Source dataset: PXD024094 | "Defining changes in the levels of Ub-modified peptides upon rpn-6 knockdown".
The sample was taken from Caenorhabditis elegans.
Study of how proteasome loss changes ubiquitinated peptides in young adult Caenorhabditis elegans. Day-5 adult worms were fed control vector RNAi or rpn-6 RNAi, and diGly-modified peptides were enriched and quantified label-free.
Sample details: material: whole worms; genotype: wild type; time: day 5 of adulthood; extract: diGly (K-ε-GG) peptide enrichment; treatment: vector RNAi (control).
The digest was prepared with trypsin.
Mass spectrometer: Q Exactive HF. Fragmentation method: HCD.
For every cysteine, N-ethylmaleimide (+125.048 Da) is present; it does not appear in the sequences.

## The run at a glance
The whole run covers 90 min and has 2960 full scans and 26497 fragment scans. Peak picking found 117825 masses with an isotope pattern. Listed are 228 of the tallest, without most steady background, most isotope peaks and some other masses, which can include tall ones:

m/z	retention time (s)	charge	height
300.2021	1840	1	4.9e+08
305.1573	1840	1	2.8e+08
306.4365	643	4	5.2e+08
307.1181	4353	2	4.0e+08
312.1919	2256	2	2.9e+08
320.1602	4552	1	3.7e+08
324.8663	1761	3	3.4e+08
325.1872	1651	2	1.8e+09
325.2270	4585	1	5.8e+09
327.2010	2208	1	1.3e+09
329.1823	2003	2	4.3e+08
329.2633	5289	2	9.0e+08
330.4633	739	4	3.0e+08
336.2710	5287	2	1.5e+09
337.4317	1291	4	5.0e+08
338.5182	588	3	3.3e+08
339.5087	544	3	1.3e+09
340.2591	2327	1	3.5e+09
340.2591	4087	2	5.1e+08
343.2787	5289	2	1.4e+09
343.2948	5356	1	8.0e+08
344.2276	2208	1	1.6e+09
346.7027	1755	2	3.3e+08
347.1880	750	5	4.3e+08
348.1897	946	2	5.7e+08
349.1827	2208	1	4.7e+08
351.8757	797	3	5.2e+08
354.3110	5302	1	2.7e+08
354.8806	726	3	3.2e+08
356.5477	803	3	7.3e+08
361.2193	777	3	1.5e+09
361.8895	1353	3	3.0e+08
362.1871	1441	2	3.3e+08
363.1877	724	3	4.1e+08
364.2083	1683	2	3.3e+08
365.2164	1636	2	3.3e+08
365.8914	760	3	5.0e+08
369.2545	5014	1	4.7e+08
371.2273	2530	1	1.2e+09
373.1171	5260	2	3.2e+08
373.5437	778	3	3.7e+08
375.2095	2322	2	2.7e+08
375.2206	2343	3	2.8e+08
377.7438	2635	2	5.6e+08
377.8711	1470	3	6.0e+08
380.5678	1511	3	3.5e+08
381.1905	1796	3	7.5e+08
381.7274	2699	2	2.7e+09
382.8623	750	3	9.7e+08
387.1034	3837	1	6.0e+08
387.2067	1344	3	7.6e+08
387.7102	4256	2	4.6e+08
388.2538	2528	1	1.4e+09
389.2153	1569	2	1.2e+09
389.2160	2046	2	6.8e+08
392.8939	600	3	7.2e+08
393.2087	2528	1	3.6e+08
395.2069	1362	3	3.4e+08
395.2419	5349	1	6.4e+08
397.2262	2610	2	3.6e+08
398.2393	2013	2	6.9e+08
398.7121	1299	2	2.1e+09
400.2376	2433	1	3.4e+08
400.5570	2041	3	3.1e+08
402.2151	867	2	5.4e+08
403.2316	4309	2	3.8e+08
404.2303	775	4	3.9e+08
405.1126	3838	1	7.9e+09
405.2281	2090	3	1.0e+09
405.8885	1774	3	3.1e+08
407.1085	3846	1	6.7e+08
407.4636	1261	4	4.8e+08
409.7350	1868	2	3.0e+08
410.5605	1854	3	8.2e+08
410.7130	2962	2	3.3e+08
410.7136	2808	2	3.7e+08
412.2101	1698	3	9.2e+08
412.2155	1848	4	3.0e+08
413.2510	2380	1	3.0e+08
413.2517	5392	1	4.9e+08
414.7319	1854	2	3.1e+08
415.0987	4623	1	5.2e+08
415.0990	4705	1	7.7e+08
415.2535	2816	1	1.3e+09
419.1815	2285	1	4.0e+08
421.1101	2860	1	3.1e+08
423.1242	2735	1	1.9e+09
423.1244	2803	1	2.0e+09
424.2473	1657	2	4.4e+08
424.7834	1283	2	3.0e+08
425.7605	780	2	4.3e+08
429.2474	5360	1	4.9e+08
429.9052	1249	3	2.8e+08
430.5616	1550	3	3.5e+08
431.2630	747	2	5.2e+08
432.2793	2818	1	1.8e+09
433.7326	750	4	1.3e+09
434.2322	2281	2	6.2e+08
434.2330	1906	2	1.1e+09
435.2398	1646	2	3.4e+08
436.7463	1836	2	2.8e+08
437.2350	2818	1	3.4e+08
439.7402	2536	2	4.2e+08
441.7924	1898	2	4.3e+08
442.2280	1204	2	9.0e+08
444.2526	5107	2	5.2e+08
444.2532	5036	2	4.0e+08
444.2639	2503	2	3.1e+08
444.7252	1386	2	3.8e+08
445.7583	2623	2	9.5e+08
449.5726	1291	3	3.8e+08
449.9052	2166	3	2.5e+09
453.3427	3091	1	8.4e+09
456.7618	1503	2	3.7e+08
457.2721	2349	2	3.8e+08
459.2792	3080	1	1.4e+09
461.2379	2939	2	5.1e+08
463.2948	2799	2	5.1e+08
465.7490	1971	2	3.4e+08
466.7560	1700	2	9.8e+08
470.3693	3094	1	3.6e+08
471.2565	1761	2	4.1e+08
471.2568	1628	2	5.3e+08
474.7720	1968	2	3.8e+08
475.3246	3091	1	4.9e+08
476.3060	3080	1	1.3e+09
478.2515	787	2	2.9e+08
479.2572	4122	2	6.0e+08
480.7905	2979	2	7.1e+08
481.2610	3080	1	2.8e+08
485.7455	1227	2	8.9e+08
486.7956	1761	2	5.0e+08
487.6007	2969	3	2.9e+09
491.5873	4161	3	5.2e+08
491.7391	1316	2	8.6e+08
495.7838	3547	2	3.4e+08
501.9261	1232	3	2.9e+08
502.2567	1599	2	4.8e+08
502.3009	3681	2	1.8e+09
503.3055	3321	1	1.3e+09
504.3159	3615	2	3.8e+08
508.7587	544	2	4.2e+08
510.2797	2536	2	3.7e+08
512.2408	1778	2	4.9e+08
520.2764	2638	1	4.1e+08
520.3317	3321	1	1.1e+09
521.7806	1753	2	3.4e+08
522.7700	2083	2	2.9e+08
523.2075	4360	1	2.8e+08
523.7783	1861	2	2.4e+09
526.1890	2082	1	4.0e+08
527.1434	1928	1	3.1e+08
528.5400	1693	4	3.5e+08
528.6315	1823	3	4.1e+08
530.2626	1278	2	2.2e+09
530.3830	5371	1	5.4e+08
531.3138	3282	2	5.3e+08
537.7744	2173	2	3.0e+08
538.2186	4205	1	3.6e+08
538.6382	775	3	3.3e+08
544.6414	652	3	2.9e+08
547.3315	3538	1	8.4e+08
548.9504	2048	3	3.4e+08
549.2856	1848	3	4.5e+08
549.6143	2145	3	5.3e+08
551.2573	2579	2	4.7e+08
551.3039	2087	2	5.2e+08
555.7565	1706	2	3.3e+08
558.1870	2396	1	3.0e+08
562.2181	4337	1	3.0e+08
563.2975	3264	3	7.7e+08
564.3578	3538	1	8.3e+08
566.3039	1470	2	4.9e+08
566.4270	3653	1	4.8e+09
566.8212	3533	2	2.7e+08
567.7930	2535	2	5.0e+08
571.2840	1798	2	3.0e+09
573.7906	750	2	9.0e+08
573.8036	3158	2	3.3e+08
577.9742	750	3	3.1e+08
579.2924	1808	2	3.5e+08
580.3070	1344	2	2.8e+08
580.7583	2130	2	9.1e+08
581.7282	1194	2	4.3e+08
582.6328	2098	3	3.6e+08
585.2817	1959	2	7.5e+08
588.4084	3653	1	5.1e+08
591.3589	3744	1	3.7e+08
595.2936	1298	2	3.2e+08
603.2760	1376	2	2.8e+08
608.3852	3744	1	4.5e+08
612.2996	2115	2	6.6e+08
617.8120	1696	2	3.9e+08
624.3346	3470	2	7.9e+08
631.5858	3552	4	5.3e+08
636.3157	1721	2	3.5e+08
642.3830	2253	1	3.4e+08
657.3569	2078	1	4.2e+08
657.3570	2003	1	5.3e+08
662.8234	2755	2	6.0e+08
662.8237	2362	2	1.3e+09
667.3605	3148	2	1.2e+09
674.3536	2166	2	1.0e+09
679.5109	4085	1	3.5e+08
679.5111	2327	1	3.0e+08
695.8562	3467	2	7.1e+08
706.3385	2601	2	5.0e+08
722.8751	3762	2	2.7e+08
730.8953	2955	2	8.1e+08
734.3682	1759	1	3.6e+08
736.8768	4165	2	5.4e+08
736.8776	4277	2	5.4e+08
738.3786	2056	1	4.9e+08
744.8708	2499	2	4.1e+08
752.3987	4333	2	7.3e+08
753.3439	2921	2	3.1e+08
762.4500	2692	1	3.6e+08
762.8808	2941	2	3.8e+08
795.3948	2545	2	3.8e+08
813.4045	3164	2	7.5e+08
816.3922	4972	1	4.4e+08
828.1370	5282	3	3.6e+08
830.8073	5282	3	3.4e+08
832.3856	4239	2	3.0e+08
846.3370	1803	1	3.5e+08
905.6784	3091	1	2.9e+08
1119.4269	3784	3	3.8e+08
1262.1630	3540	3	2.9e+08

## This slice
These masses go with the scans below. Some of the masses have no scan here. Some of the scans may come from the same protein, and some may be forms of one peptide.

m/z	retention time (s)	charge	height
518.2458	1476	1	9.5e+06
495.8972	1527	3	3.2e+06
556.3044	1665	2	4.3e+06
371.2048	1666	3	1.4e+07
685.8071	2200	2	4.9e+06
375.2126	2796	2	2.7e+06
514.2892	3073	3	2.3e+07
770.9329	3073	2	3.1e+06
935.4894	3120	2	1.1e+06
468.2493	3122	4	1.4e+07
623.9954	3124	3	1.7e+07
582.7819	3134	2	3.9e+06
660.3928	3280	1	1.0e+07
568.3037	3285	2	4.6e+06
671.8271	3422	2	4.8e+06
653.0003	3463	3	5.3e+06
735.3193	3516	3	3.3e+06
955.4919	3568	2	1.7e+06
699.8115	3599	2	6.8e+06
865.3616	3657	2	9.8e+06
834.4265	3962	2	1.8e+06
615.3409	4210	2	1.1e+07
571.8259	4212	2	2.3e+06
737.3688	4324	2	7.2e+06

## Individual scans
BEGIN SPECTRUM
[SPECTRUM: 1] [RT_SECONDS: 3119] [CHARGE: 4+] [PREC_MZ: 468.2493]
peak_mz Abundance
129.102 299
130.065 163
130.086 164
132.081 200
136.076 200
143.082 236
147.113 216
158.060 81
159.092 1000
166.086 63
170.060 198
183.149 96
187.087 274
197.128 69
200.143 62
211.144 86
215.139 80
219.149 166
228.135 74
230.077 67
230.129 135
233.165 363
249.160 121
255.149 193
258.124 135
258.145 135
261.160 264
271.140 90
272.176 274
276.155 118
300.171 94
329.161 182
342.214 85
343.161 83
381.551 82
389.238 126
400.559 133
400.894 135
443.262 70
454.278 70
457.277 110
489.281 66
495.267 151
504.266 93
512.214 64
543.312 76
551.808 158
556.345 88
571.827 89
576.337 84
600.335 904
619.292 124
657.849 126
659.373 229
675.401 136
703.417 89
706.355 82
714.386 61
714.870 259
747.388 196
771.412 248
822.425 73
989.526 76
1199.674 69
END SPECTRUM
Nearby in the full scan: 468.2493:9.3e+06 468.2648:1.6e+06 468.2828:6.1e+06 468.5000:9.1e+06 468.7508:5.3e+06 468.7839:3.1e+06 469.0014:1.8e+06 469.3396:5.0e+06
Peak labels: [(147.113, "y1"), (276.155, "y2"), (389.238, "y3"), (504.266, "y4"), (619.292, "y5"), (747.388, "y6"), (989.526, "y7"), (495.267, "y7++"), (551.808, "y8++"), (600.335, "y9++"), (400.559, "y9+++"), (657.849, "y10++"), (714.870, "y11++"), (771.412, "y12++"), (143.082, "b2"), (329.161, "b3"), (129.102, "y1-H2O"), (130.086, "y1-NH3"), (258.145, "y2-H2O"), (706.355, "y11-NH3++"), (183.149, "int. PL-CO"), (211.144, "int. PL"), (228.135, "int. LN"), (230.077, "int. ND"), (230.129, "int. AW-CO"), (258.124, "int. AW"), (272.176, "int. WL-CO"), (300.171, "int. WL"), (343.161, "int. LND"), (159.092, "immonium W"), (400.894, "y9+++ isotope")]
Peptide candidates:
1. AAWLNDPLK[GG]KDDIEK (prob. 95%)

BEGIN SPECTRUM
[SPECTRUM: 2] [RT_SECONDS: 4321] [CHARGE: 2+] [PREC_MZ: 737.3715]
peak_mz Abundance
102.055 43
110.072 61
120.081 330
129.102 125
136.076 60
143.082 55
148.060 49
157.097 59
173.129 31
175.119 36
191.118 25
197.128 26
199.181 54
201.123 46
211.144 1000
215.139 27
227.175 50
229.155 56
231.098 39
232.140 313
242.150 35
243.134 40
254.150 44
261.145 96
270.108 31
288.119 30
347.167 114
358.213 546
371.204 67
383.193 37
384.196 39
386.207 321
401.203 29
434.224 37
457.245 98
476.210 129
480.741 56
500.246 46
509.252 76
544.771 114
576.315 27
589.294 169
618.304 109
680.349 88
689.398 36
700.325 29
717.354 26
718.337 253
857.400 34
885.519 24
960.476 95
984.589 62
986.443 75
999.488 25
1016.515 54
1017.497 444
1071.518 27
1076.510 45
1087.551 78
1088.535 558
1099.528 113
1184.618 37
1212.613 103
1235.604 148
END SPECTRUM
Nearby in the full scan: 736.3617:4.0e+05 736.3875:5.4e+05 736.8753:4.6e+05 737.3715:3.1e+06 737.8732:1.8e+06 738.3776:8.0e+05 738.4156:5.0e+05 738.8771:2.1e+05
Peak labels: no assignments
Peptide candidates: none found

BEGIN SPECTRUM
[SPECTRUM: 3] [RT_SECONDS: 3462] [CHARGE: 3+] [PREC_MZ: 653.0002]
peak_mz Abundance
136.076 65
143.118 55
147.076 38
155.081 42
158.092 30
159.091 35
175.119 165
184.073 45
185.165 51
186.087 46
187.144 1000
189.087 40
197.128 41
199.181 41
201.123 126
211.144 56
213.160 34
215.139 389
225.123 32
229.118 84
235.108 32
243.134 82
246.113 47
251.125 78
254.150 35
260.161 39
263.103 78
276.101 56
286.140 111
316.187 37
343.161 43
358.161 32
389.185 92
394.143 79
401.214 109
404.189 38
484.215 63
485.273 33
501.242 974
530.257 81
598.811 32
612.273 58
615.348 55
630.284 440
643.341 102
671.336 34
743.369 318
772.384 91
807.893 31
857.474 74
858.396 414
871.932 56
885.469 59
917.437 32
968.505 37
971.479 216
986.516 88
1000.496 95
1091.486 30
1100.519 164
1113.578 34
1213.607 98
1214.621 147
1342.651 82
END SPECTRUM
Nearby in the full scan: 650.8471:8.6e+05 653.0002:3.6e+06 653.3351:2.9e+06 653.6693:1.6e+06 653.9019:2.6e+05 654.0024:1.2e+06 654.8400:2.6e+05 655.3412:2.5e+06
Peak labels: [(175.119, "y1"), (404.189, "y3"), (501.242, "y4"), (251.125, "y4++"), (630.284, "y5"), (743.369, "y6"), (858.396, "y7"), (971.479, "y8"), (1100.519, "y9"), (1213.607, "y10"), (1342.651, "y11"), (871.932, "y14++"), (215.139, "b2"), (316.187, "b3"), (615.348, "b5"), (857.474, "b7"), (986.516, "b8"), (1214.621, "b10"), (158.092, "y1-NH3"), (484.215, "y4-NH3"), (612.273, "y5-H2O"), (197.128, "b2-H2O"), (968.505, "b8-H2O"), (598.811, "b10-H2O++"), (187.144, "a2"), (201.123, "int. LD-CO"), (225.123, "int. EI-H2O"), (229.118, "int. LD"), (243.134, "int. EI"), (358.161, "int. ELD"), (401.214, "int. TGK[GG]"), (485.273, "int. K[GG]EI"), (530.257, "int. TGK[GG]E")]
Peptide candidates:
1. TLTGK[GG]EIELDIEPNDR (prob. 99%)

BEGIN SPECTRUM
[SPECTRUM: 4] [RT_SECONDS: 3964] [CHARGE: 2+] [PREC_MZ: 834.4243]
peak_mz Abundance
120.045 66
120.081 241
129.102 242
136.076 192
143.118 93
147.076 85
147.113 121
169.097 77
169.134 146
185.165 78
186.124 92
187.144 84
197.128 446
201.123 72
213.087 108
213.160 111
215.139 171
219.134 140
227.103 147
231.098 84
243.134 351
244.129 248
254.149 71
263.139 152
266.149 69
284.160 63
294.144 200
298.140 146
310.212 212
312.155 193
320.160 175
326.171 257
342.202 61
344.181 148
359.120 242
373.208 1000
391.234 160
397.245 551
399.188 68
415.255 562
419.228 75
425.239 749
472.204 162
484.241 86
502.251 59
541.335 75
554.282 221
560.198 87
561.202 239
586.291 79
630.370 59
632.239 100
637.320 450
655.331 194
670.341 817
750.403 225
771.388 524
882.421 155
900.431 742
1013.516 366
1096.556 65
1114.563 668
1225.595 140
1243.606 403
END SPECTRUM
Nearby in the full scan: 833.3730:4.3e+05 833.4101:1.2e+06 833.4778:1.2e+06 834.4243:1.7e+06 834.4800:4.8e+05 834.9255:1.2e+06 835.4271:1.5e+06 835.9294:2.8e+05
Peak labels: [(147.113, "y1"), (373.208, "y3"), (502.251, "y4"), (670.341, "y6"), (771.388, "y7"), (900.431, "y8"), (1013.516, "y9"), (1114.563, "y10"), (1243.606, "y11"), (213.087, "b2"), (312.155, "b3"), (425.239, "b4"), (554.282, "b5"), (655.331, "b6"), (129.102, "y1-H2O"), (484.241, "y4-H2O"), (882.421, "y8-H2O"), (1096.556, "y10-H2O"), (1225.595, "y11-H2O"), (294.144, "b3-H2O"), (637.320, "b6-H2O"), (750.403, "b7-H2O"), (284.160, "a3"), (397.245, "a4"), (169.097, "int. PA"), (185.165, "int. VI-CO"), (187.144, "int. TI-CO"), (197.128, "int. TI-H2O"), (201.123, "int. TV"), (213.160, "int. VI"), (215.139, "int. TI"), (227.103, "int. EP"), (231.098, "int. ET"), (243.134, "int. IE"), (298.140, "int. PAE"), (326.171, "int. IET-H2O"), (342.202, "int. VIE"), (344.181, "int. IET"), (399.188, "int. ETPA")]
Peptide candidates:
1. [Gln->pyro-Glu]-QTVIETIETPAEPEK (prob. 99%)

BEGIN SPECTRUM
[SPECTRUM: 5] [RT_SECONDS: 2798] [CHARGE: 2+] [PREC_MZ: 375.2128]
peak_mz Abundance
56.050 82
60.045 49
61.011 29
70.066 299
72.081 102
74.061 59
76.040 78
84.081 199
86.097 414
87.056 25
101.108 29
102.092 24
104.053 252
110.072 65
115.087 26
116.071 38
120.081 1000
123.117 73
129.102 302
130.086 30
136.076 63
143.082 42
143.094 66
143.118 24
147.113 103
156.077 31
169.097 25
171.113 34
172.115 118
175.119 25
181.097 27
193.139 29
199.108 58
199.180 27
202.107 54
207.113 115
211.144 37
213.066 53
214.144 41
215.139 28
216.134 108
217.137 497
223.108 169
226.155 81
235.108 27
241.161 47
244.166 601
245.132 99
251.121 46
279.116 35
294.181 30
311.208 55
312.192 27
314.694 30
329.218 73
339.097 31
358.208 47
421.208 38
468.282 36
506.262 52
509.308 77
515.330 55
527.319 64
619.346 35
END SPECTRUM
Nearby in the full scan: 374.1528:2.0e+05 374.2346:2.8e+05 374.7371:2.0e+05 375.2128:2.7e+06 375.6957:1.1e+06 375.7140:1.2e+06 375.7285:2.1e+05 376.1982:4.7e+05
Peak labels: [(76.040, "y1"), (223.108, "y2"), (421.208, "y4"), (216.134, "b2"), (329.218, "b3"), (527.319, "b5"), (199.108, "b2-NH3"), (311.208, "b3-H2O"), (312.192, "b3-NH3"), (509.308, "b5-H2O"), (60.045, "a1"), (70.066, "immonium P"), (74.061, "immonium T"), (84.081, "immonium K-NH3"), (86.097, "immonium L/I"), (101.108, "immonium K"), (120.081, "immonium F")]
Peptide candidates:
1. SKLPTFG (prob. 40%)

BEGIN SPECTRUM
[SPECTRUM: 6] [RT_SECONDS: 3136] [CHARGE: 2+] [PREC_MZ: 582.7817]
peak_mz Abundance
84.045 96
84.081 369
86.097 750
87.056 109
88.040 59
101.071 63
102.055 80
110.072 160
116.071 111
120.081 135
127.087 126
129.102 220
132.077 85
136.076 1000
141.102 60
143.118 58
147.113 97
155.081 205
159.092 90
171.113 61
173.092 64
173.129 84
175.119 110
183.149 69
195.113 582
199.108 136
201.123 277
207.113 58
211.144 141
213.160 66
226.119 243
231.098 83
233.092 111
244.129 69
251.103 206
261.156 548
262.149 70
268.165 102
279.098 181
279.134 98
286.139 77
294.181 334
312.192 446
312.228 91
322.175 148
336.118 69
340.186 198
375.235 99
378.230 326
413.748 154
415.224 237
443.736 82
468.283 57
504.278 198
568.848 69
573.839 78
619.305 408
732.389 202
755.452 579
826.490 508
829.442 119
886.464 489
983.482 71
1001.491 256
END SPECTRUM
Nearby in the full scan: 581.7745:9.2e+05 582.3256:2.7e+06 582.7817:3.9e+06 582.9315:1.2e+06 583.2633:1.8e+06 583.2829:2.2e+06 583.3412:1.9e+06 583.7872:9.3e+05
Peak labels: [(175.119, "y1"), (262.149, "y2"), (375.235, "y3"), (504.278, "y4"), (619.305, "y5"), (732.389, "y6"), (829.442, "y7"), (415.224, "y7++"), (886.464, "y8"), (443.736, "y8++"), (1001.491, "y9"), (279.098, "b2"), (336.118, "b3"), (983.482, "y9-H2O"), (251.103, "a2"), (268.165, "int. GPL"), (84.045, "immonium E-H2O"), (86.097, "immonium L/I"), (88.040, "immonium D"), (102.055, "immonium E"), (136.076, "immonium Y")]
Peptide candidates:
1. YDGPLDEISR (prob. 99%)

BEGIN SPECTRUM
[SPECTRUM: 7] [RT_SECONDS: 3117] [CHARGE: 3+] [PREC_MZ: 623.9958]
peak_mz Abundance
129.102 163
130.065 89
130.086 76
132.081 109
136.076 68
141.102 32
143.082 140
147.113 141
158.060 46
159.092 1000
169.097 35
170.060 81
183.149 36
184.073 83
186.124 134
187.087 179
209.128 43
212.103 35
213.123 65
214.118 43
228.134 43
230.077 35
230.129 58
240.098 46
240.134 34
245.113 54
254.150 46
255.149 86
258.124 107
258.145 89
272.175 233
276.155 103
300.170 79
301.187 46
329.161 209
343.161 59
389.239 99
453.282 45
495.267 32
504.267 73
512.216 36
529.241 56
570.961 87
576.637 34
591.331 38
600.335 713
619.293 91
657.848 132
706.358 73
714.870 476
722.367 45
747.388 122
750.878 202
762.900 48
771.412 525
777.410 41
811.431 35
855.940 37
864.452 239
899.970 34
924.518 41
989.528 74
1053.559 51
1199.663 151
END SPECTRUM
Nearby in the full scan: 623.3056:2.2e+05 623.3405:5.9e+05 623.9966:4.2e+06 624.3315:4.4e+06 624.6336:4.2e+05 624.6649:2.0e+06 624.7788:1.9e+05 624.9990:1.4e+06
The same neutral mass as scan 1, at another charge and at about the same time. The peaks in common include that scan's y5, y6, y7, y7++, y9++, y10++, y11++ and y12++.
Peak labels: [(147.113, "y1"), (276.155, "y2"), (389.239, "y3"), (504.267, "y4"), (619.293, "y5"), (747.388, "y6"), (989.528, "y7"), (495.267, "y7++"), (1199.663, "y9"), (600.335, "y9++"), (657.848, "y10++"), (714.870, "y11++"), (771.412, "y12++"), (864.452, "y13++"), (576.637, "y13+++"), (899.970, "y14++"), (143.082, "b2"), (329.161, "b3"), (129.102, "y1-H2O"), (130.086, "y1-NH3"), (258.145, "y2-H2O"), (591.331, "y9-H2O++"), (706.358, "y11-NH3++"), (762.900, "y12-NH3++"), (855.940, "y13-NH3++"), (228.134, "int. LN"), (230.077, "int. ND"), (230.129, "int. AW-CO"), (258.124, "int. AW"), (272.175, "int. WL-CO"), (300.170, "int. WL"), (343.161, "int. LND"), (453.282, "int. PLK[GG]"), (529.241, "int. WLND"), (811.431, "int. PLK[GG]KDD"), (159.092, "immonium W")]
Peptide candidates:
1. AAWLNDPLK[GG]KDDIEK (prob. 98%)

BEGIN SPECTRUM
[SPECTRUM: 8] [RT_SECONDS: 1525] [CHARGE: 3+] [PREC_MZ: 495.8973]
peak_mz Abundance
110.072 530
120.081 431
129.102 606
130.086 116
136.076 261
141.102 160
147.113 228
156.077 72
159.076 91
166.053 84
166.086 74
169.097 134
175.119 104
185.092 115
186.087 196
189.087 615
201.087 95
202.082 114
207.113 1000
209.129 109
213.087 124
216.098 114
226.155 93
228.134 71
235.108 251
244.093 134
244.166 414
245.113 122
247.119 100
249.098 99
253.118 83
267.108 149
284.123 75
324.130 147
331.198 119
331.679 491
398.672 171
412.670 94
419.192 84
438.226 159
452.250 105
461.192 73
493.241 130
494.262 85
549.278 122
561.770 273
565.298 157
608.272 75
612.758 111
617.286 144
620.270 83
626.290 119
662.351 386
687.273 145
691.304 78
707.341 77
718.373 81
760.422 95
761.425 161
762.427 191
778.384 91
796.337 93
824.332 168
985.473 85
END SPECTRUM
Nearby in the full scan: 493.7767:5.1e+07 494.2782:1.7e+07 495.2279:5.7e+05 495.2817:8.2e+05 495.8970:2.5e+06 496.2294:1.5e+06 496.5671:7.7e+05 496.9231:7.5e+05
Peak labels: [(147.113, "y1"), (244.166, "y2"), (331.198, "y3"), (494.262, "y4"), (565.298, "y5"), (662.351, "y6"), (331.679, "y6++"), (985.473, "y9"), (493.241, "y9++"), (561.770, "y10++"), (626.290, "y11++"), (235.108, "b2"), (687.273, "b6"), (824.332, "b7"), (412.670, "b7++"), (461.192, "b8++"), (129.102, "y1-H2O"), (130.086, "y1-NH3"), (226.155, "y2-H2O"), (617.286, "y11-H2O++"), (612.758, "b11-H2O++"), (207.113, "a2"), (796.337, "a7"), (141.102, "int. PA-CO"), (169.097, "int. PA"), (185.092, "int. SP"), (249.098, "int. EH-H2O"), (267.108, "int. EH"), (324.130, "int. EHG"), (419.192, "int. PAYS"), (110.072, "immonium H"), (120.081, "immonium F"), (136.076, "immonium Y")]
Peptide candidates:
1. SFEHGEHPAYSPK (prob. 99%)

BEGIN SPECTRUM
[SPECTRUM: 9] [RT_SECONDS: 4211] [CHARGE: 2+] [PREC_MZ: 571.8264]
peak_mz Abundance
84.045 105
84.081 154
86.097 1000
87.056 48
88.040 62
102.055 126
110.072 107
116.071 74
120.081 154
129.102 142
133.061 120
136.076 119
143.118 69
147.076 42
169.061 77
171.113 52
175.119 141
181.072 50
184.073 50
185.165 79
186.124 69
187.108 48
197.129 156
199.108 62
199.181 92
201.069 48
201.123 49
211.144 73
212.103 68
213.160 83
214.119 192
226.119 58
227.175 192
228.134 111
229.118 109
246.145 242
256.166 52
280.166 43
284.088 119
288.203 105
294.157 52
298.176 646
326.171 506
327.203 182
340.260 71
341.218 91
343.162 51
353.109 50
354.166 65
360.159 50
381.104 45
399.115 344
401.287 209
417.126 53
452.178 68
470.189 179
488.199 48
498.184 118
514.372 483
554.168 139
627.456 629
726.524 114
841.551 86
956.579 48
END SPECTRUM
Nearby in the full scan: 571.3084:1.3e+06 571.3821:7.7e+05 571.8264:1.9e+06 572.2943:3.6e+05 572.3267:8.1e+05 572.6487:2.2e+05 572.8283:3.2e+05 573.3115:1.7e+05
Peak labels: [(175.119, "y1"), (288.203, "y2"), (401.287, "y3"), (514.372, "y4"), (627.456, "y5"), (726.524, "y6"), (841.551, "y7"), (956.579, "y8"), (417.126, "b4"), (169.061, "b2-H2O"), (284.088, "b3-H2O"), (399.115, "b4-H2O"), (498.184, "b5-H2O"), (102.055, "a1"), (185.165, "int. VI-CO"), (199.181, "int. II-CO"), (213.160, "int. VI"), (227.175, "int. II"), (340.260, "int. III"), (84.045, "immonium E-H2O"), (86.097, "immonium L/I"), (88.040, "immonium D")]
Peptide candidates:
1. EGDDVIIILR (prob. 99%)

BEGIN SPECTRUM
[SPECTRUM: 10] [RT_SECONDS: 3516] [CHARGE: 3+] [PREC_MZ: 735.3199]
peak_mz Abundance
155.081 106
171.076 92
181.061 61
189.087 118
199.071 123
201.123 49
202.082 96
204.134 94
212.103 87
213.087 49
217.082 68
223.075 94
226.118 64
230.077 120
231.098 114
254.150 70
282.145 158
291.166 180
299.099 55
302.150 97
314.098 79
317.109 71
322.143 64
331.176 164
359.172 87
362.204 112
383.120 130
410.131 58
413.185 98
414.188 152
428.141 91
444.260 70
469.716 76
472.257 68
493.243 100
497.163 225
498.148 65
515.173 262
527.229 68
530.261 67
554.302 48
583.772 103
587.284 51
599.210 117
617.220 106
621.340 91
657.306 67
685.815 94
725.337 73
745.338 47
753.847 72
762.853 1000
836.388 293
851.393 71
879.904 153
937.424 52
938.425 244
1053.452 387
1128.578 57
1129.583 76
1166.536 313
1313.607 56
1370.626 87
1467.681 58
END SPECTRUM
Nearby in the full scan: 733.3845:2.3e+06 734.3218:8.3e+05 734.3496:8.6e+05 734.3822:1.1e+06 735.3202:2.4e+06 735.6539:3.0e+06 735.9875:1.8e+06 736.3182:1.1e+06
Peak labels: [(204.134, "y2"), (291.166, "y3"), (362.204, "y4"), (493.243, "y5"), (621.340, "y6"), (851.393, "y8"), (938.425, "y9"), (469.716, "y9++"), (1053.452, "y10"), (527.229, "y10++"), (1166.536, "y11"), (583.772, "y11++"), (1313.607, "y12"), (657.306, "y12++"), (1370.626, "y13"), (685.815, "y13++"), (1467.681, "y14"), (762.853, "y15++"), (836.388, "y16++"), (879.904, "y17++"), (217.082, "b2"), (725.337, "y14-H2O++"), (753.847, "y15-H2O++"), (199.071, "b2-H2O"), (314.098, "b3-H2O"), (428.141, "b4-H2O"), (515.173, "b5-H2O"), (189.087, "a2"), (155.081, "int. GP"), (202.082, "int. NS"), (212.103, "int. GPG"), (230.077, "int. DN"), (299.099, "int. SDN-H2O"), (302.150, "int. FGP"), (317.109, "int. SDN"), (359.172, "int. FGPG"), (530.261, "int. PGFLD")]
Peptide candidates:
1. ESDNSFGPGFLDSDDKMASGK (prob. 99%)

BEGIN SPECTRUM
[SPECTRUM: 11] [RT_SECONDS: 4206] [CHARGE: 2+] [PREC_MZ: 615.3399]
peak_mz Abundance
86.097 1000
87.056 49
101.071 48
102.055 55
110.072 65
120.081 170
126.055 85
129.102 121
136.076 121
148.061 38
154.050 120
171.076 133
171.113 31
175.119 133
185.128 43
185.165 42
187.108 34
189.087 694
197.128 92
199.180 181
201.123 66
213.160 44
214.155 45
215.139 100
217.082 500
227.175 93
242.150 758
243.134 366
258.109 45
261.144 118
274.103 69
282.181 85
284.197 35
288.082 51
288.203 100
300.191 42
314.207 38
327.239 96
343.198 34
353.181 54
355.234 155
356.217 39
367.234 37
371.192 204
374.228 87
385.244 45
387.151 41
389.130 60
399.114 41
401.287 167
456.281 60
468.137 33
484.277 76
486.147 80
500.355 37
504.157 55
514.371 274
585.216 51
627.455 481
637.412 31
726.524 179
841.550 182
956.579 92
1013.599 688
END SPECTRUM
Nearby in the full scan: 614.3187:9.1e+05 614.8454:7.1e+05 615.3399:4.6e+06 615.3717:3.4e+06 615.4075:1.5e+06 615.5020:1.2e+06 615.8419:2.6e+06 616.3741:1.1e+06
Compared with scan 9, the neutral mass is about 87.03 Da heavier. The peaks in common include scan 9's y1, y2, y3, y4, y5, y6, y7 and y8. Shifted by that mass: scan 9's b4 to 504.157 (b5 here).
Peak labels: [(175.119, "y1"), (288.203, "y2"), (401.287, "y3"), (514.371, "y4"), (627.455, "y5"), (726.524, "y6"), (841.550, "y7"), (956.579, "y8"), (1013.599, "y9"), (217.082, "b2"), (274.103, "b3"), (389.130, "b4"), (504.157, "b5"), (486.147, "b5-H2O"), (585.216, "b6-H2O"), (189.087, "a2"), (185.165, "int. VI-CO"), (199.180, "int. II-CO"), (213.160, "int. VI"), (227.175, "int. II"), (288.082, "int. GDD"), (387.151, "int. GDDV"), (86.097, "immonium L/I"), (102.055, "immonium E")]
Peptide candidates:
1. SEGDDVIIILR (prob. 99%)

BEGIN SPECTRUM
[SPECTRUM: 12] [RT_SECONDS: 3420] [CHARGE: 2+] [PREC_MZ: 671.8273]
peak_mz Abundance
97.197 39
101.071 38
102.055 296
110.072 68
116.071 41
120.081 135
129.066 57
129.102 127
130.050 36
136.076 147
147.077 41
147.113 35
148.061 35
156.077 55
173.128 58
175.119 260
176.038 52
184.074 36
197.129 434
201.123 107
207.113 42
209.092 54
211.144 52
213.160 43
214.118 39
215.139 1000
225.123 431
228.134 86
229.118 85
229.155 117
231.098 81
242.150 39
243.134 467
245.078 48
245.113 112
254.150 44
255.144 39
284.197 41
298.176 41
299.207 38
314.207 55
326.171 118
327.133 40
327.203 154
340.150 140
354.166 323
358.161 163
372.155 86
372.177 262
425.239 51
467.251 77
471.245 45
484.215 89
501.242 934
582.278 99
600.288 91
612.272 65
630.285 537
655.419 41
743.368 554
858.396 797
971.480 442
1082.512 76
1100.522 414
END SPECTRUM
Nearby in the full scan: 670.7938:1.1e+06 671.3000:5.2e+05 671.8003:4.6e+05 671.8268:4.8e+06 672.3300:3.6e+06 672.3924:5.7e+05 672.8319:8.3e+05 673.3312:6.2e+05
Compared with scan 3, the neutral mass is about 614.34 Da lighter. Shared peaks include scan 3's y1, y4, y5, y6, y7, y8 and y9. Moved by the same mass: that scan's b7 to 243.134 (b2 here), b8 to 372.177 (b3 here), b10 to 600.288 (b5 here).
Peak labels: [(175.119, "y1"), (501.242, "y4"), (630.285, "y5"), (743.368, "y6"), (858.396, "y7"), (971.480, "y8"), (1100.522, "y9"), (243.134, "b2"), (372.177, "b3"), (600.288, "b5"), (484.215, "y4-NH3"), (612.272, "y5-H2O"), (1082.512, "y9-H2O"), (225.123, "b2-H2O"), (354.166, "b3-H2O"), (467.251, "b4-H2O"), (582.278, "b5-H2O"), (102.055, "a1"), (215.139, "a2"), (201.123, "int. LD-CO"), (229.118, "int. LD"), (327.133, "int. PND"), (340.150, "int. ELD-H2O"), (358.161, "int. ELD"), (471.245, "int. IELD")]
Peptide candidates:
1. EIELDIEPNDR (prob. 99%)

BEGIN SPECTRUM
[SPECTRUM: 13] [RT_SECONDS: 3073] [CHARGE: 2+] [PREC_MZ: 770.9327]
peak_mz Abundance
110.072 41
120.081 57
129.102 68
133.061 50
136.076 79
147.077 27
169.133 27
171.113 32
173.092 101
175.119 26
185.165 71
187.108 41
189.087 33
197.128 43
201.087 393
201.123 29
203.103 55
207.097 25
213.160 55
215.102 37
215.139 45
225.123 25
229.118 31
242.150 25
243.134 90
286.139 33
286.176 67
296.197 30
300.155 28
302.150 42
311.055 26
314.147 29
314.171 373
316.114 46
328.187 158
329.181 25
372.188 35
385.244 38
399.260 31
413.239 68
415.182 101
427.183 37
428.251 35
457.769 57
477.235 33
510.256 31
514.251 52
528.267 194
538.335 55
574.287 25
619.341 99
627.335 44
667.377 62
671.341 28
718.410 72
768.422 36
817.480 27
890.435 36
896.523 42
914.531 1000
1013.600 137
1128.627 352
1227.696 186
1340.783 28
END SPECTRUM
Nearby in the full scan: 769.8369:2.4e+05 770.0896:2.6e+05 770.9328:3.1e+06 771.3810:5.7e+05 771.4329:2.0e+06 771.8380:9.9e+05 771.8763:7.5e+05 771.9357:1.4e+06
Peak labels: [(619.341, "y4"), (718.410, "y5"), (817.480, "y6"), (914.531, "y7"), (457.769, "y7++"), (1013.600, "y8"), (1128.627, "y9"), (1227.696, "y10"), (1340.783, "y11"), (201.087, "b2"), (314.171, "b3"), (413.239, "b4"), (528.267, "b5"), (627.335, "b6"), (129.102, "y1-H2O"), (896.523, "y7-H2O"), (510.256, "b5-H2O"), (173.092, "a2"), (286.176, "a3"), (385.244, "a4"), (169.133, "int. VP-CO"), (185.165, "int. IV-CO"), (187.108, "int. VD-CO"), (197.128, "int. VP"), (213.160, "int. IV"), (215.102, "int. VD"), (215.139, "int. EI-CO"), (225.123, "int. EI-H2O"), (243.134, "int. EI"), (296.197, "int. VPV"), (328.187, "int. IVD"), (372.188, "int. K[GG]E"), (538.335, "int. PVVK[GG]"), (667.377, "int. PVVK[GG]E"), (768.422, "int. PVVK[GG]ET")]
Peptide candidates:
1. AEIVDVPVVK[GG]ETK (prob. 90%)
2. AEIVDVPVVKETK[GG] (prob. 5%)

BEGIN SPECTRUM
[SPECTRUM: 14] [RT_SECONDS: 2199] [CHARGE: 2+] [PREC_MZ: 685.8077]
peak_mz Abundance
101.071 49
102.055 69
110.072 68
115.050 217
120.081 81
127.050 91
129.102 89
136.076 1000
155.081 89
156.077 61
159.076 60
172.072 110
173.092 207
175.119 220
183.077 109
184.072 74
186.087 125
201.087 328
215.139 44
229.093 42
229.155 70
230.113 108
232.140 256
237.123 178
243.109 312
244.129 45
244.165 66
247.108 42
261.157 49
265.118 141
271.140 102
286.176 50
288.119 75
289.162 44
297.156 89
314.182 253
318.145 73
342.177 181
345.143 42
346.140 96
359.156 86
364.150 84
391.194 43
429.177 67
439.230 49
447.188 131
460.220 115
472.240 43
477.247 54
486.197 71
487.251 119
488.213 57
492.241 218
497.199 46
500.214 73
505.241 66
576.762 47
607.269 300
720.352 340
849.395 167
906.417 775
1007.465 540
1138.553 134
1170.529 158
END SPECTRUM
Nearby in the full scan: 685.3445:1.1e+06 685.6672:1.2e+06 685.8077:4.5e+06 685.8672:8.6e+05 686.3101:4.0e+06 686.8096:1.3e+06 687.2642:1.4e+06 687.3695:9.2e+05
Peak labels: [(175.119, "y1"), (391.194, "y3"), (492.241, "y4"), (607.269, "y5"), (720.352, "y6"), (849.395, "y7"), (906.417, "y8"), (1007.465, "y9"), (1170.529, "y10"), (201.087, "b2"), (364.150, "b3"), (576.762, "y10-H2O++"), (183.077, "b2-H2O"), (346.140, "b3-H2O"), (447.188, "b4-H2O"), (102.055, "a1"), (173.092, "a2"), (159.076, "int. TG"), (237.123, "int. YT-CO"), (247.108, "int. YT-H2O"), (265.118, "int. YT"), (288.119, "int. TGE"), (136.076, "immonium Y")]
Peptide candidates:
1. EAYTGELDTTDR (prob. 99%)

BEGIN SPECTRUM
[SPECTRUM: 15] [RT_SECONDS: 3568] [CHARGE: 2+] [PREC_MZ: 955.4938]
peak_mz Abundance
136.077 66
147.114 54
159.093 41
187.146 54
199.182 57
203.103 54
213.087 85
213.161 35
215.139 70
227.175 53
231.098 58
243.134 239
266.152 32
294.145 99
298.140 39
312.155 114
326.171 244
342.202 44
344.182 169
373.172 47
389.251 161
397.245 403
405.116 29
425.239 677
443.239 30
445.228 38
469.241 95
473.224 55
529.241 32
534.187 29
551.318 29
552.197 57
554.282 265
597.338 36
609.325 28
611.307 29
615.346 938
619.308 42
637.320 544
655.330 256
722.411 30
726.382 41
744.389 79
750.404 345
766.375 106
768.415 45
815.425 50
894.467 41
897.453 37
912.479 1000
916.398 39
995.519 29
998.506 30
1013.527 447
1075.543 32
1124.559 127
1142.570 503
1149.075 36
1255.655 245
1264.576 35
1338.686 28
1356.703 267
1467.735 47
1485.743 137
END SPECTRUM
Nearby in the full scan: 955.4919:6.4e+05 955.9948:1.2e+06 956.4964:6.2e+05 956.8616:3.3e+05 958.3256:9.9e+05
Compared with scan 4, the neutral mass is about 242.14 Da heavier. Recurring here: that scan's b2, b3, b4, b5, b6 and y1. Moved by the same mass: that scan's y3 to 615.346 (y4 here), y4 to 744.389 (y5 here), y6 to 912.479 (y7 here), y7 to 1013.527 (y8 here), y8 to 1142.570 (y9 here).
Peak labels: [(147.114, "y1"), (389.251, "y2"), (615.346, "y4"), (744.389, "y5"), (815.425, "y6"), (912.479, "y7"), (1013.527, "y8"), (1142.570, "y9"), (1255.655, "y10"), (1356.703, "y11"), (1485.743, "y12"), (213.087, "b2"), (312.155, "b3"), (425.239, "b4"), (554.282, "b5"), (655.330, "b6"), (768.415, "b7"), (897.453, "b8"), (998.506, "b9"), (597.338, "y4-H2O"), (726.382, "y5-H2O"), (894.467, "y7-H2O"), (995.519, "y8-H2O"), (1124.559, "y9-H2O"), (1338.686, "y11-H2O"), (1467.735, "y12-H2O"), (294.145, "b3-H2O"), (637.320, "b6-H2O"), (750.404, "b7-H2O"), (397.245, "a4"), (187.146, "int. TI-CO"), (203.103, "int. ET-CO"), (213.161, "int. VI"), (215.139, "int. TI"), (231.098, "int. ET"), (243.134, "int. IE"), (298.140, "int. PAE"), (326.171, "int. IET-H2O"), (342.202, "int. VIE"), (344.182, "int. IET"), (445.228, "int. TIET"), (469.241, "int. PEK[GG]"), (473.224, "int. ETIE"), (766.375, "int. PAEPEK[GG]")]
Peptide candidates:
1. [Gln->pyro-Glu]-QTVIETIETPAEPEK[GG]K (prob. 99%)

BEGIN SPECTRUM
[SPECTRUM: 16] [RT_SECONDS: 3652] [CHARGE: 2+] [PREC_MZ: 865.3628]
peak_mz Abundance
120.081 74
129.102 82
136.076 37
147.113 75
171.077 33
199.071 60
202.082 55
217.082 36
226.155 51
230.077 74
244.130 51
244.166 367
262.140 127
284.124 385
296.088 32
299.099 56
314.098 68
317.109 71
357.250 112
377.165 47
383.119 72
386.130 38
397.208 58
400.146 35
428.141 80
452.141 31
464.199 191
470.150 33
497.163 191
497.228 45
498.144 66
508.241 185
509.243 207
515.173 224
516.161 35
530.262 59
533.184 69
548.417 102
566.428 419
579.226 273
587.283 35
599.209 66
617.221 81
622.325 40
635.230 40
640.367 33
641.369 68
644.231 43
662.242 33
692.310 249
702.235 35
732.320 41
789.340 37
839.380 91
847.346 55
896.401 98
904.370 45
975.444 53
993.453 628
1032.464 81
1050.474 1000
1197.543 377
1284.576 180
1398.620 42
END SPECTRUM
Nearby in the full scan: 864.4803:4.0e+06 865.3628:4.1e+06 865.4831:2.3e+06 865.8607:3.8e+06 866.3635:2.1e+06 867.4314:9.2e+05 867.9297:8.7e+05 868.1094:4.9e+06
Relative to scan 10, this peptide measures about 474.23 Da lighter. Shared peaks include scan 10's b2. Moved by the same mass: that scan's y6 to 147.113 (y1 here), y8 to 377.165 (y3 here), y9 to 464.199 (y4 here), y10 to 579.226 (y5 here), y11 to 692.310 (y6 here).
Peak labels: [(147.113, "y1"), (262.140, "y2"), (377.165, "y3"), (464.199, "y4"), (579.226, "y5"), (692.310, "y6"), (839.380, "y7"), (896.401, "y8"), (993.453, "y9"), (497.228, "y9++"), (1050.474, "y10"), (1197.543, "y11"), (1284.576, "y12"), (1398.620, "y13"), (217.082, "b2"), (533.184, "b5"), (129.102, "y1-H2O"), (244.130, "y2-H2O"), (975.444, "y9-H2O"), (1032.464, "y10-H2O"), (199.071, "b2-H2O"), (314.098, "b3-H2O"), (428.141, "b4-H2O"), (515.173, "b5-H2O"), (516.161, "b5-NH3"), (662.242, "b6-H2O"), (202.082, "int. NS"), (230.077, "int. DN"), (299.099, "int. SDN-H2O"), (317.109, "int. SDN"), (530.262, "int. PGFLD"), (120.081, "immonium F")]
Peptide candidates:
1. ESDNSFGPGFLDSDDK (prob. 99%)

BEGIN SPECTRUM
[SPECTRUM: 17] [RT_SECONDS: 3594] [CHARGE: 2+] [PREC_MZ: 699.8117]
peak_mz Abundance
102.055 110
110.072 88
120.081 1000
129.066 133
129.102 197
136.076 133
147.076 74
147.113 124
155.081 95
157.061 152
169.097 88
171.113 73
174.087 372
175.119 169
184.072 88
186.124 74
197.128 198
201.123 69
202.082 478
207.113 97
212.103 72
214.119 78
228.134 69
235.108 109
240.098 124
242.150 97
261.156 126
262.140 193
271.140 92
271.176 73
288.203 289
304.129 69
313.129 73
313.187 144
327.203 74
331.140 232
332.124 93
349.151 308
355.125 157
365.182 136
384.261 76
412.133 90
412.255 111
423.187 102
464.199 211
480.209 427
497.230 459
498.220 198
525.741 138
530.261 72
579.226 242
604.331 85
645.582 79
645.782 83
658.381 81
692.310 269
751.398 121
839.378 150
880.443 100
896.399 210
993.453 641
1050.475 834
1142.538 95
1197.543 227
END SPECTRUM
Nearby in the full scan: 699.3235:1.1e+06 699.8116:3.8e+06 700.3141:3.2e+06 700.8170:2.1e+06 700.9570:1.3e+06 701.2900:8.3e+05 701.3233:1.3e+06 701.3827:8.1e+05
Relative to scan 16, this peptide measures about 331.10 Da lighter. Recurring here: that scan's y5, y6, y7, y8, y9, y9++, y10 and y11. Shifted by that mass: that scan's b5 to 202.082 (b2 here).
Peak labels: [(147.113, "y1"), (262.140, "y2"), (464.199, "y4"), (579.226, "y5"), (692.310, "y6"), (839.378, "y7"), (896.399, "y8"), (993.453, "y9"), (497.230, "y9++"), (1050.475, "y10"), (525.741, "y10++"), (1197.543, "y11"), (202.082, "b2"), (349.151, "b3"), (129.102, "y1-H2O"), (184.072, "b2-H2O"), (331.140, "b3-H2O"), (332.124, "b3-NH3"), (174.087, "a2"), (155.081, "int. GP"), (207.113, "int. SF-CO"), (212.103, "int. GPG"), (235.108, "int. SF"), (530.261, "int. PGFLD"), (120.081, "immonium F")]
Peptide candidates:
1. NSFGPGFLDSDDK (prob. 99%)

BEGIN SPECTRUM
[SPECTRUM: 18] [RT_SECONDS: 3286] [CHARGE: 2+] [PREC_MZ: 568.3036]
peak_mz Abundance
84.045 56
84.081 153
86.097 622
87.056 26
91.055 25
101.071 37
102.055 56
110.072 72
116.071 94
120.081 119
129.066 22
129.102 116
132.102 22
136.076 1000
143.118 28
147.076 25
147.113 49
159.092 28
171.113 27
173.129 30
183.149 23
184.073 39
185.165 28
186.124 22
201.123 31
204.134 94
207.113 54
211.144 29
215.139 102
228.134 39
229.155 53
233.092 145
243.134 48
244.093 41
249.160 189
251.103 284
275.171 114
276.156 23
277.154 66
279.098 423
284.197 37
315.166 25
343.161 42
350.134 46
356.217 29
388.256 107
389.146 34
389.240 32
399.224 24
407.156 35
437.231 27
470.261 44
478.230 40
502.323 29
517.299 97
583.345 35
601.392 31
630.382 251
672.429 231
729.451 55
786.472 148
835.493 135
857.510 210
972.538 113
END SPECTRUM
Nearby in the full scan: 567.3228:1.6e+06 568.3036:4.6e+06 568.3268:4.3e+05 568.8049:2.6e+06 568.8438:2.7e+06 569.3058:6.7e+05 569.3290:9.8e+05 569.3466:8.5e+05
Peak labels: [(147.113, "y1"), (204.134, "y2"), (275.171, "y3"), (388.256, "y4"), (517.299, "y5"), (630.382, "y6"), (729.451, "y7"), (786.472, "y8"), (857.510, "y9"), (972.538, "y10"), (279.098, "b2"), (350.134, "b3"), (407.156, "b4"), (129.102, "y1-H2O"), (186.124, "y2-H2O"), (389.146, "b4-H2O"), (251.103, "a2"), (101.071, "int. AG-CO"), (129.066, "int. AG"), (215.139, "int. IE-CO"), (228.134, "int. AGV"), (243.134, "int. IE"), (244.093, "int. DAG"), (343.161, "int. DAGV"), (356.217, "int. IEL"), (399.224, "int. GVIE"), (84.045, "immonium E-H2O"), (84.081, "immonium K-NH3"), (86.097, "immonium L/I"), (102.055, "immonium E"), (136.076, "immonium Y")]
Peptide candidates:
1. YDAGVIELAGK (prob. 99%)

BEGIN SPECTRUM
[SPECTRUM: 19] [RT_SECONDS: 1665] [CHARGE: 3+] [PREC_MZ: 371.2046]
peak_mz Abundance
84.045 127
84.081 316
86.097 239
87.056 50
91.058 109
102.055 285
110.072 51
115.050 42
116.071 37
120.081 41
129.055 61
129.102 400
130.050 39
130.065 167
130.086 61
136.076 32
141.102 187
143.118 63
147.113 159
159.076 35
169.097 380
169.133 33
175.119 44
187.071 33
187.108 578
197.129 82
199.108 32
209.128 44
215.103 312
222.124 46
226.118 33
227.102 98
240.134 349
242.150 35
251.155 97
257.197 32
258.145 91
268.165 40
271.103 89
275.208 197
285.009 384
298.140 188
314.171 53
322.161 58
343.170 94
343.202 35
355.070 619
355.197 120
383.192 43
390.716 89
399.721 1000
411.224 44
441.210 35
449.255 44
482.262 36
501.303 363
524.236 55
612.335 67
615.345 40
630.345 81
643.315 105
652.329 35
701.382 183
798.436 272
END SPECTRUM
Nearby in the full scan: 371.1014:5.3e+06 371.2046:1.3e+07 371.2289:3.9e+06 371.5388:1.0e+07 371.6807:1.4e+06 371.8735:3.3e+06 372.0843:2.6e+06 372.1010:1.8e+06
Peak labels: [(147.113, "y1"), (275.208, "y2"), (501.303, "y4"), (251.155, "y4++"), (630.345, "y5"), (701.382, "y6"), (798.436, "y7"), (399.721, "y7++"), (449.255, "y8++"), (215.103, "b2"), (314.171, "b3"), (411.224, "b4"), (482.262, "b5"), (129.102, "y1-H2O"), (130.086, "y1-NH3"), (257.197, "y2-H2O"), (242.150, "y4-H2O++"), (612.335, "y5-H2O"), (390.716, "y7-H2O++"), (187.108, "a2"), (268.165, "int. VPA"), (298.140, "int. PAE"), (355.197, "int. PEK"), (383.192, "int. DVPA"), (524.236, "int. PAEPE"), (652.329, "int. PAEPEK"), (84.045, "immonium E-H2O"), (84.081, "immonium K-NH3"), (102.055, "immonium E")]
Peptide candidates:
1. VDVPAEPEKK (prob. 99%)

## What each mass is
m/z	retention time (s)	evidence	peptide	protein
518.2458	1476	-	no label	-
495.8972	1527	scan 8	SFEHGEHPAYSPK	frm-1
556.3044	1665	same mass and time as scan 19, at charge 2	VDVPAEPEKK	frm-1
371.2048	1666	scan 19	VDVPAEPEKK	frm-1
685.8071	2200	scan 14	EAYTGELDTTDR	frm-1
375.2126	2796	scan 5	SKLPTFG (only a guess)	frm-1, if the peptide is right
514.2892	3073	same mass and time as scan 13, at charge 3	AEIVDVPVVK[GG]ETK (site uncertain)	frm-1
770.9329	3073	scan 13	AEIVDVPVVK[GG]ETK (site uncertain)	frm-1
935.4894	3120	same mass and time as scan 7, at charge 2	AAWLNDPLK[GG]KDDIEK	arrd-25
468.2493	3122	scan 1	AAWLNDPLK[GG]KDDIEK	arrd-25
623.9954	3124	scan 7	AAWLNDPLK[GG]KDDIEK	arrd-25
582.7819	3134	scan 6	YDGPLDEISR	frm-1
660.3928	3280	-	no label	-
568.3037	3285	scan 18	YDAGVIELAGK	ttr-2
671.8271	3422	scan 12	EIELDIEPNDR	ned-8
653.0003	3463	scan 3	TLTGK[GG]EIELDIEPNDR	ned-8
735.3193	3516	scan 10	ESDNSFGPGFLDSDDKMASGK	ttr-2
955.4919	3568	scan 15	[Gln->pyro-Glu]-QTVIETIETPAEPEK[GG]K	frm-1
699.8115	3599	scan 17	NSFGPGFLDSDDK	ttr-2
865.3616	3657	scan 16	ESDNSFGPGFLDSDDK	ttr-2
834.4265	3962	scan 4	[Gln->pyro-Glu]-QTVIETIETPAEPEK	frm-1
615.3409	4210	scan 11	SEGDDVIIILR	nas-37
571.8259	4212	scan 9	EGDDVIIILR	nas-37
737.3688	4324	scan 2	no label	-

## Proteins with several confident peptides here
- Scans 3 and 12: 2 peptides of Ubiquitin-like protein NEDD8 (ned-8, Q93725). These scans cover residues 7-22 of its 77 residues.
- Scans 4, 6, 8, 13, 14, 15 and 19: 7 peptides of Moesin/ezrin/radixin homolog 1 (frm-1, G5EEG8). These scans cover residues 1164-1173, 1187-1199, 1232-1243, 1251-1263, 1309-1318 and 1670-1685 of its 4648 residues. Scan 5 may belong here too.
- Scans 9 and 11: 2 peptides of Zinc metalloproteinase nas-37 (nas-37, Q93243). These scans cover residues 429-439 of its 765 residues.
- Scans 10, 16, 17 and 18: 4 peptides of Transthyretin-like protein 2 (ttr-2, P34500). These scans cover residues 49-69 and 128-138 of its 148 residues.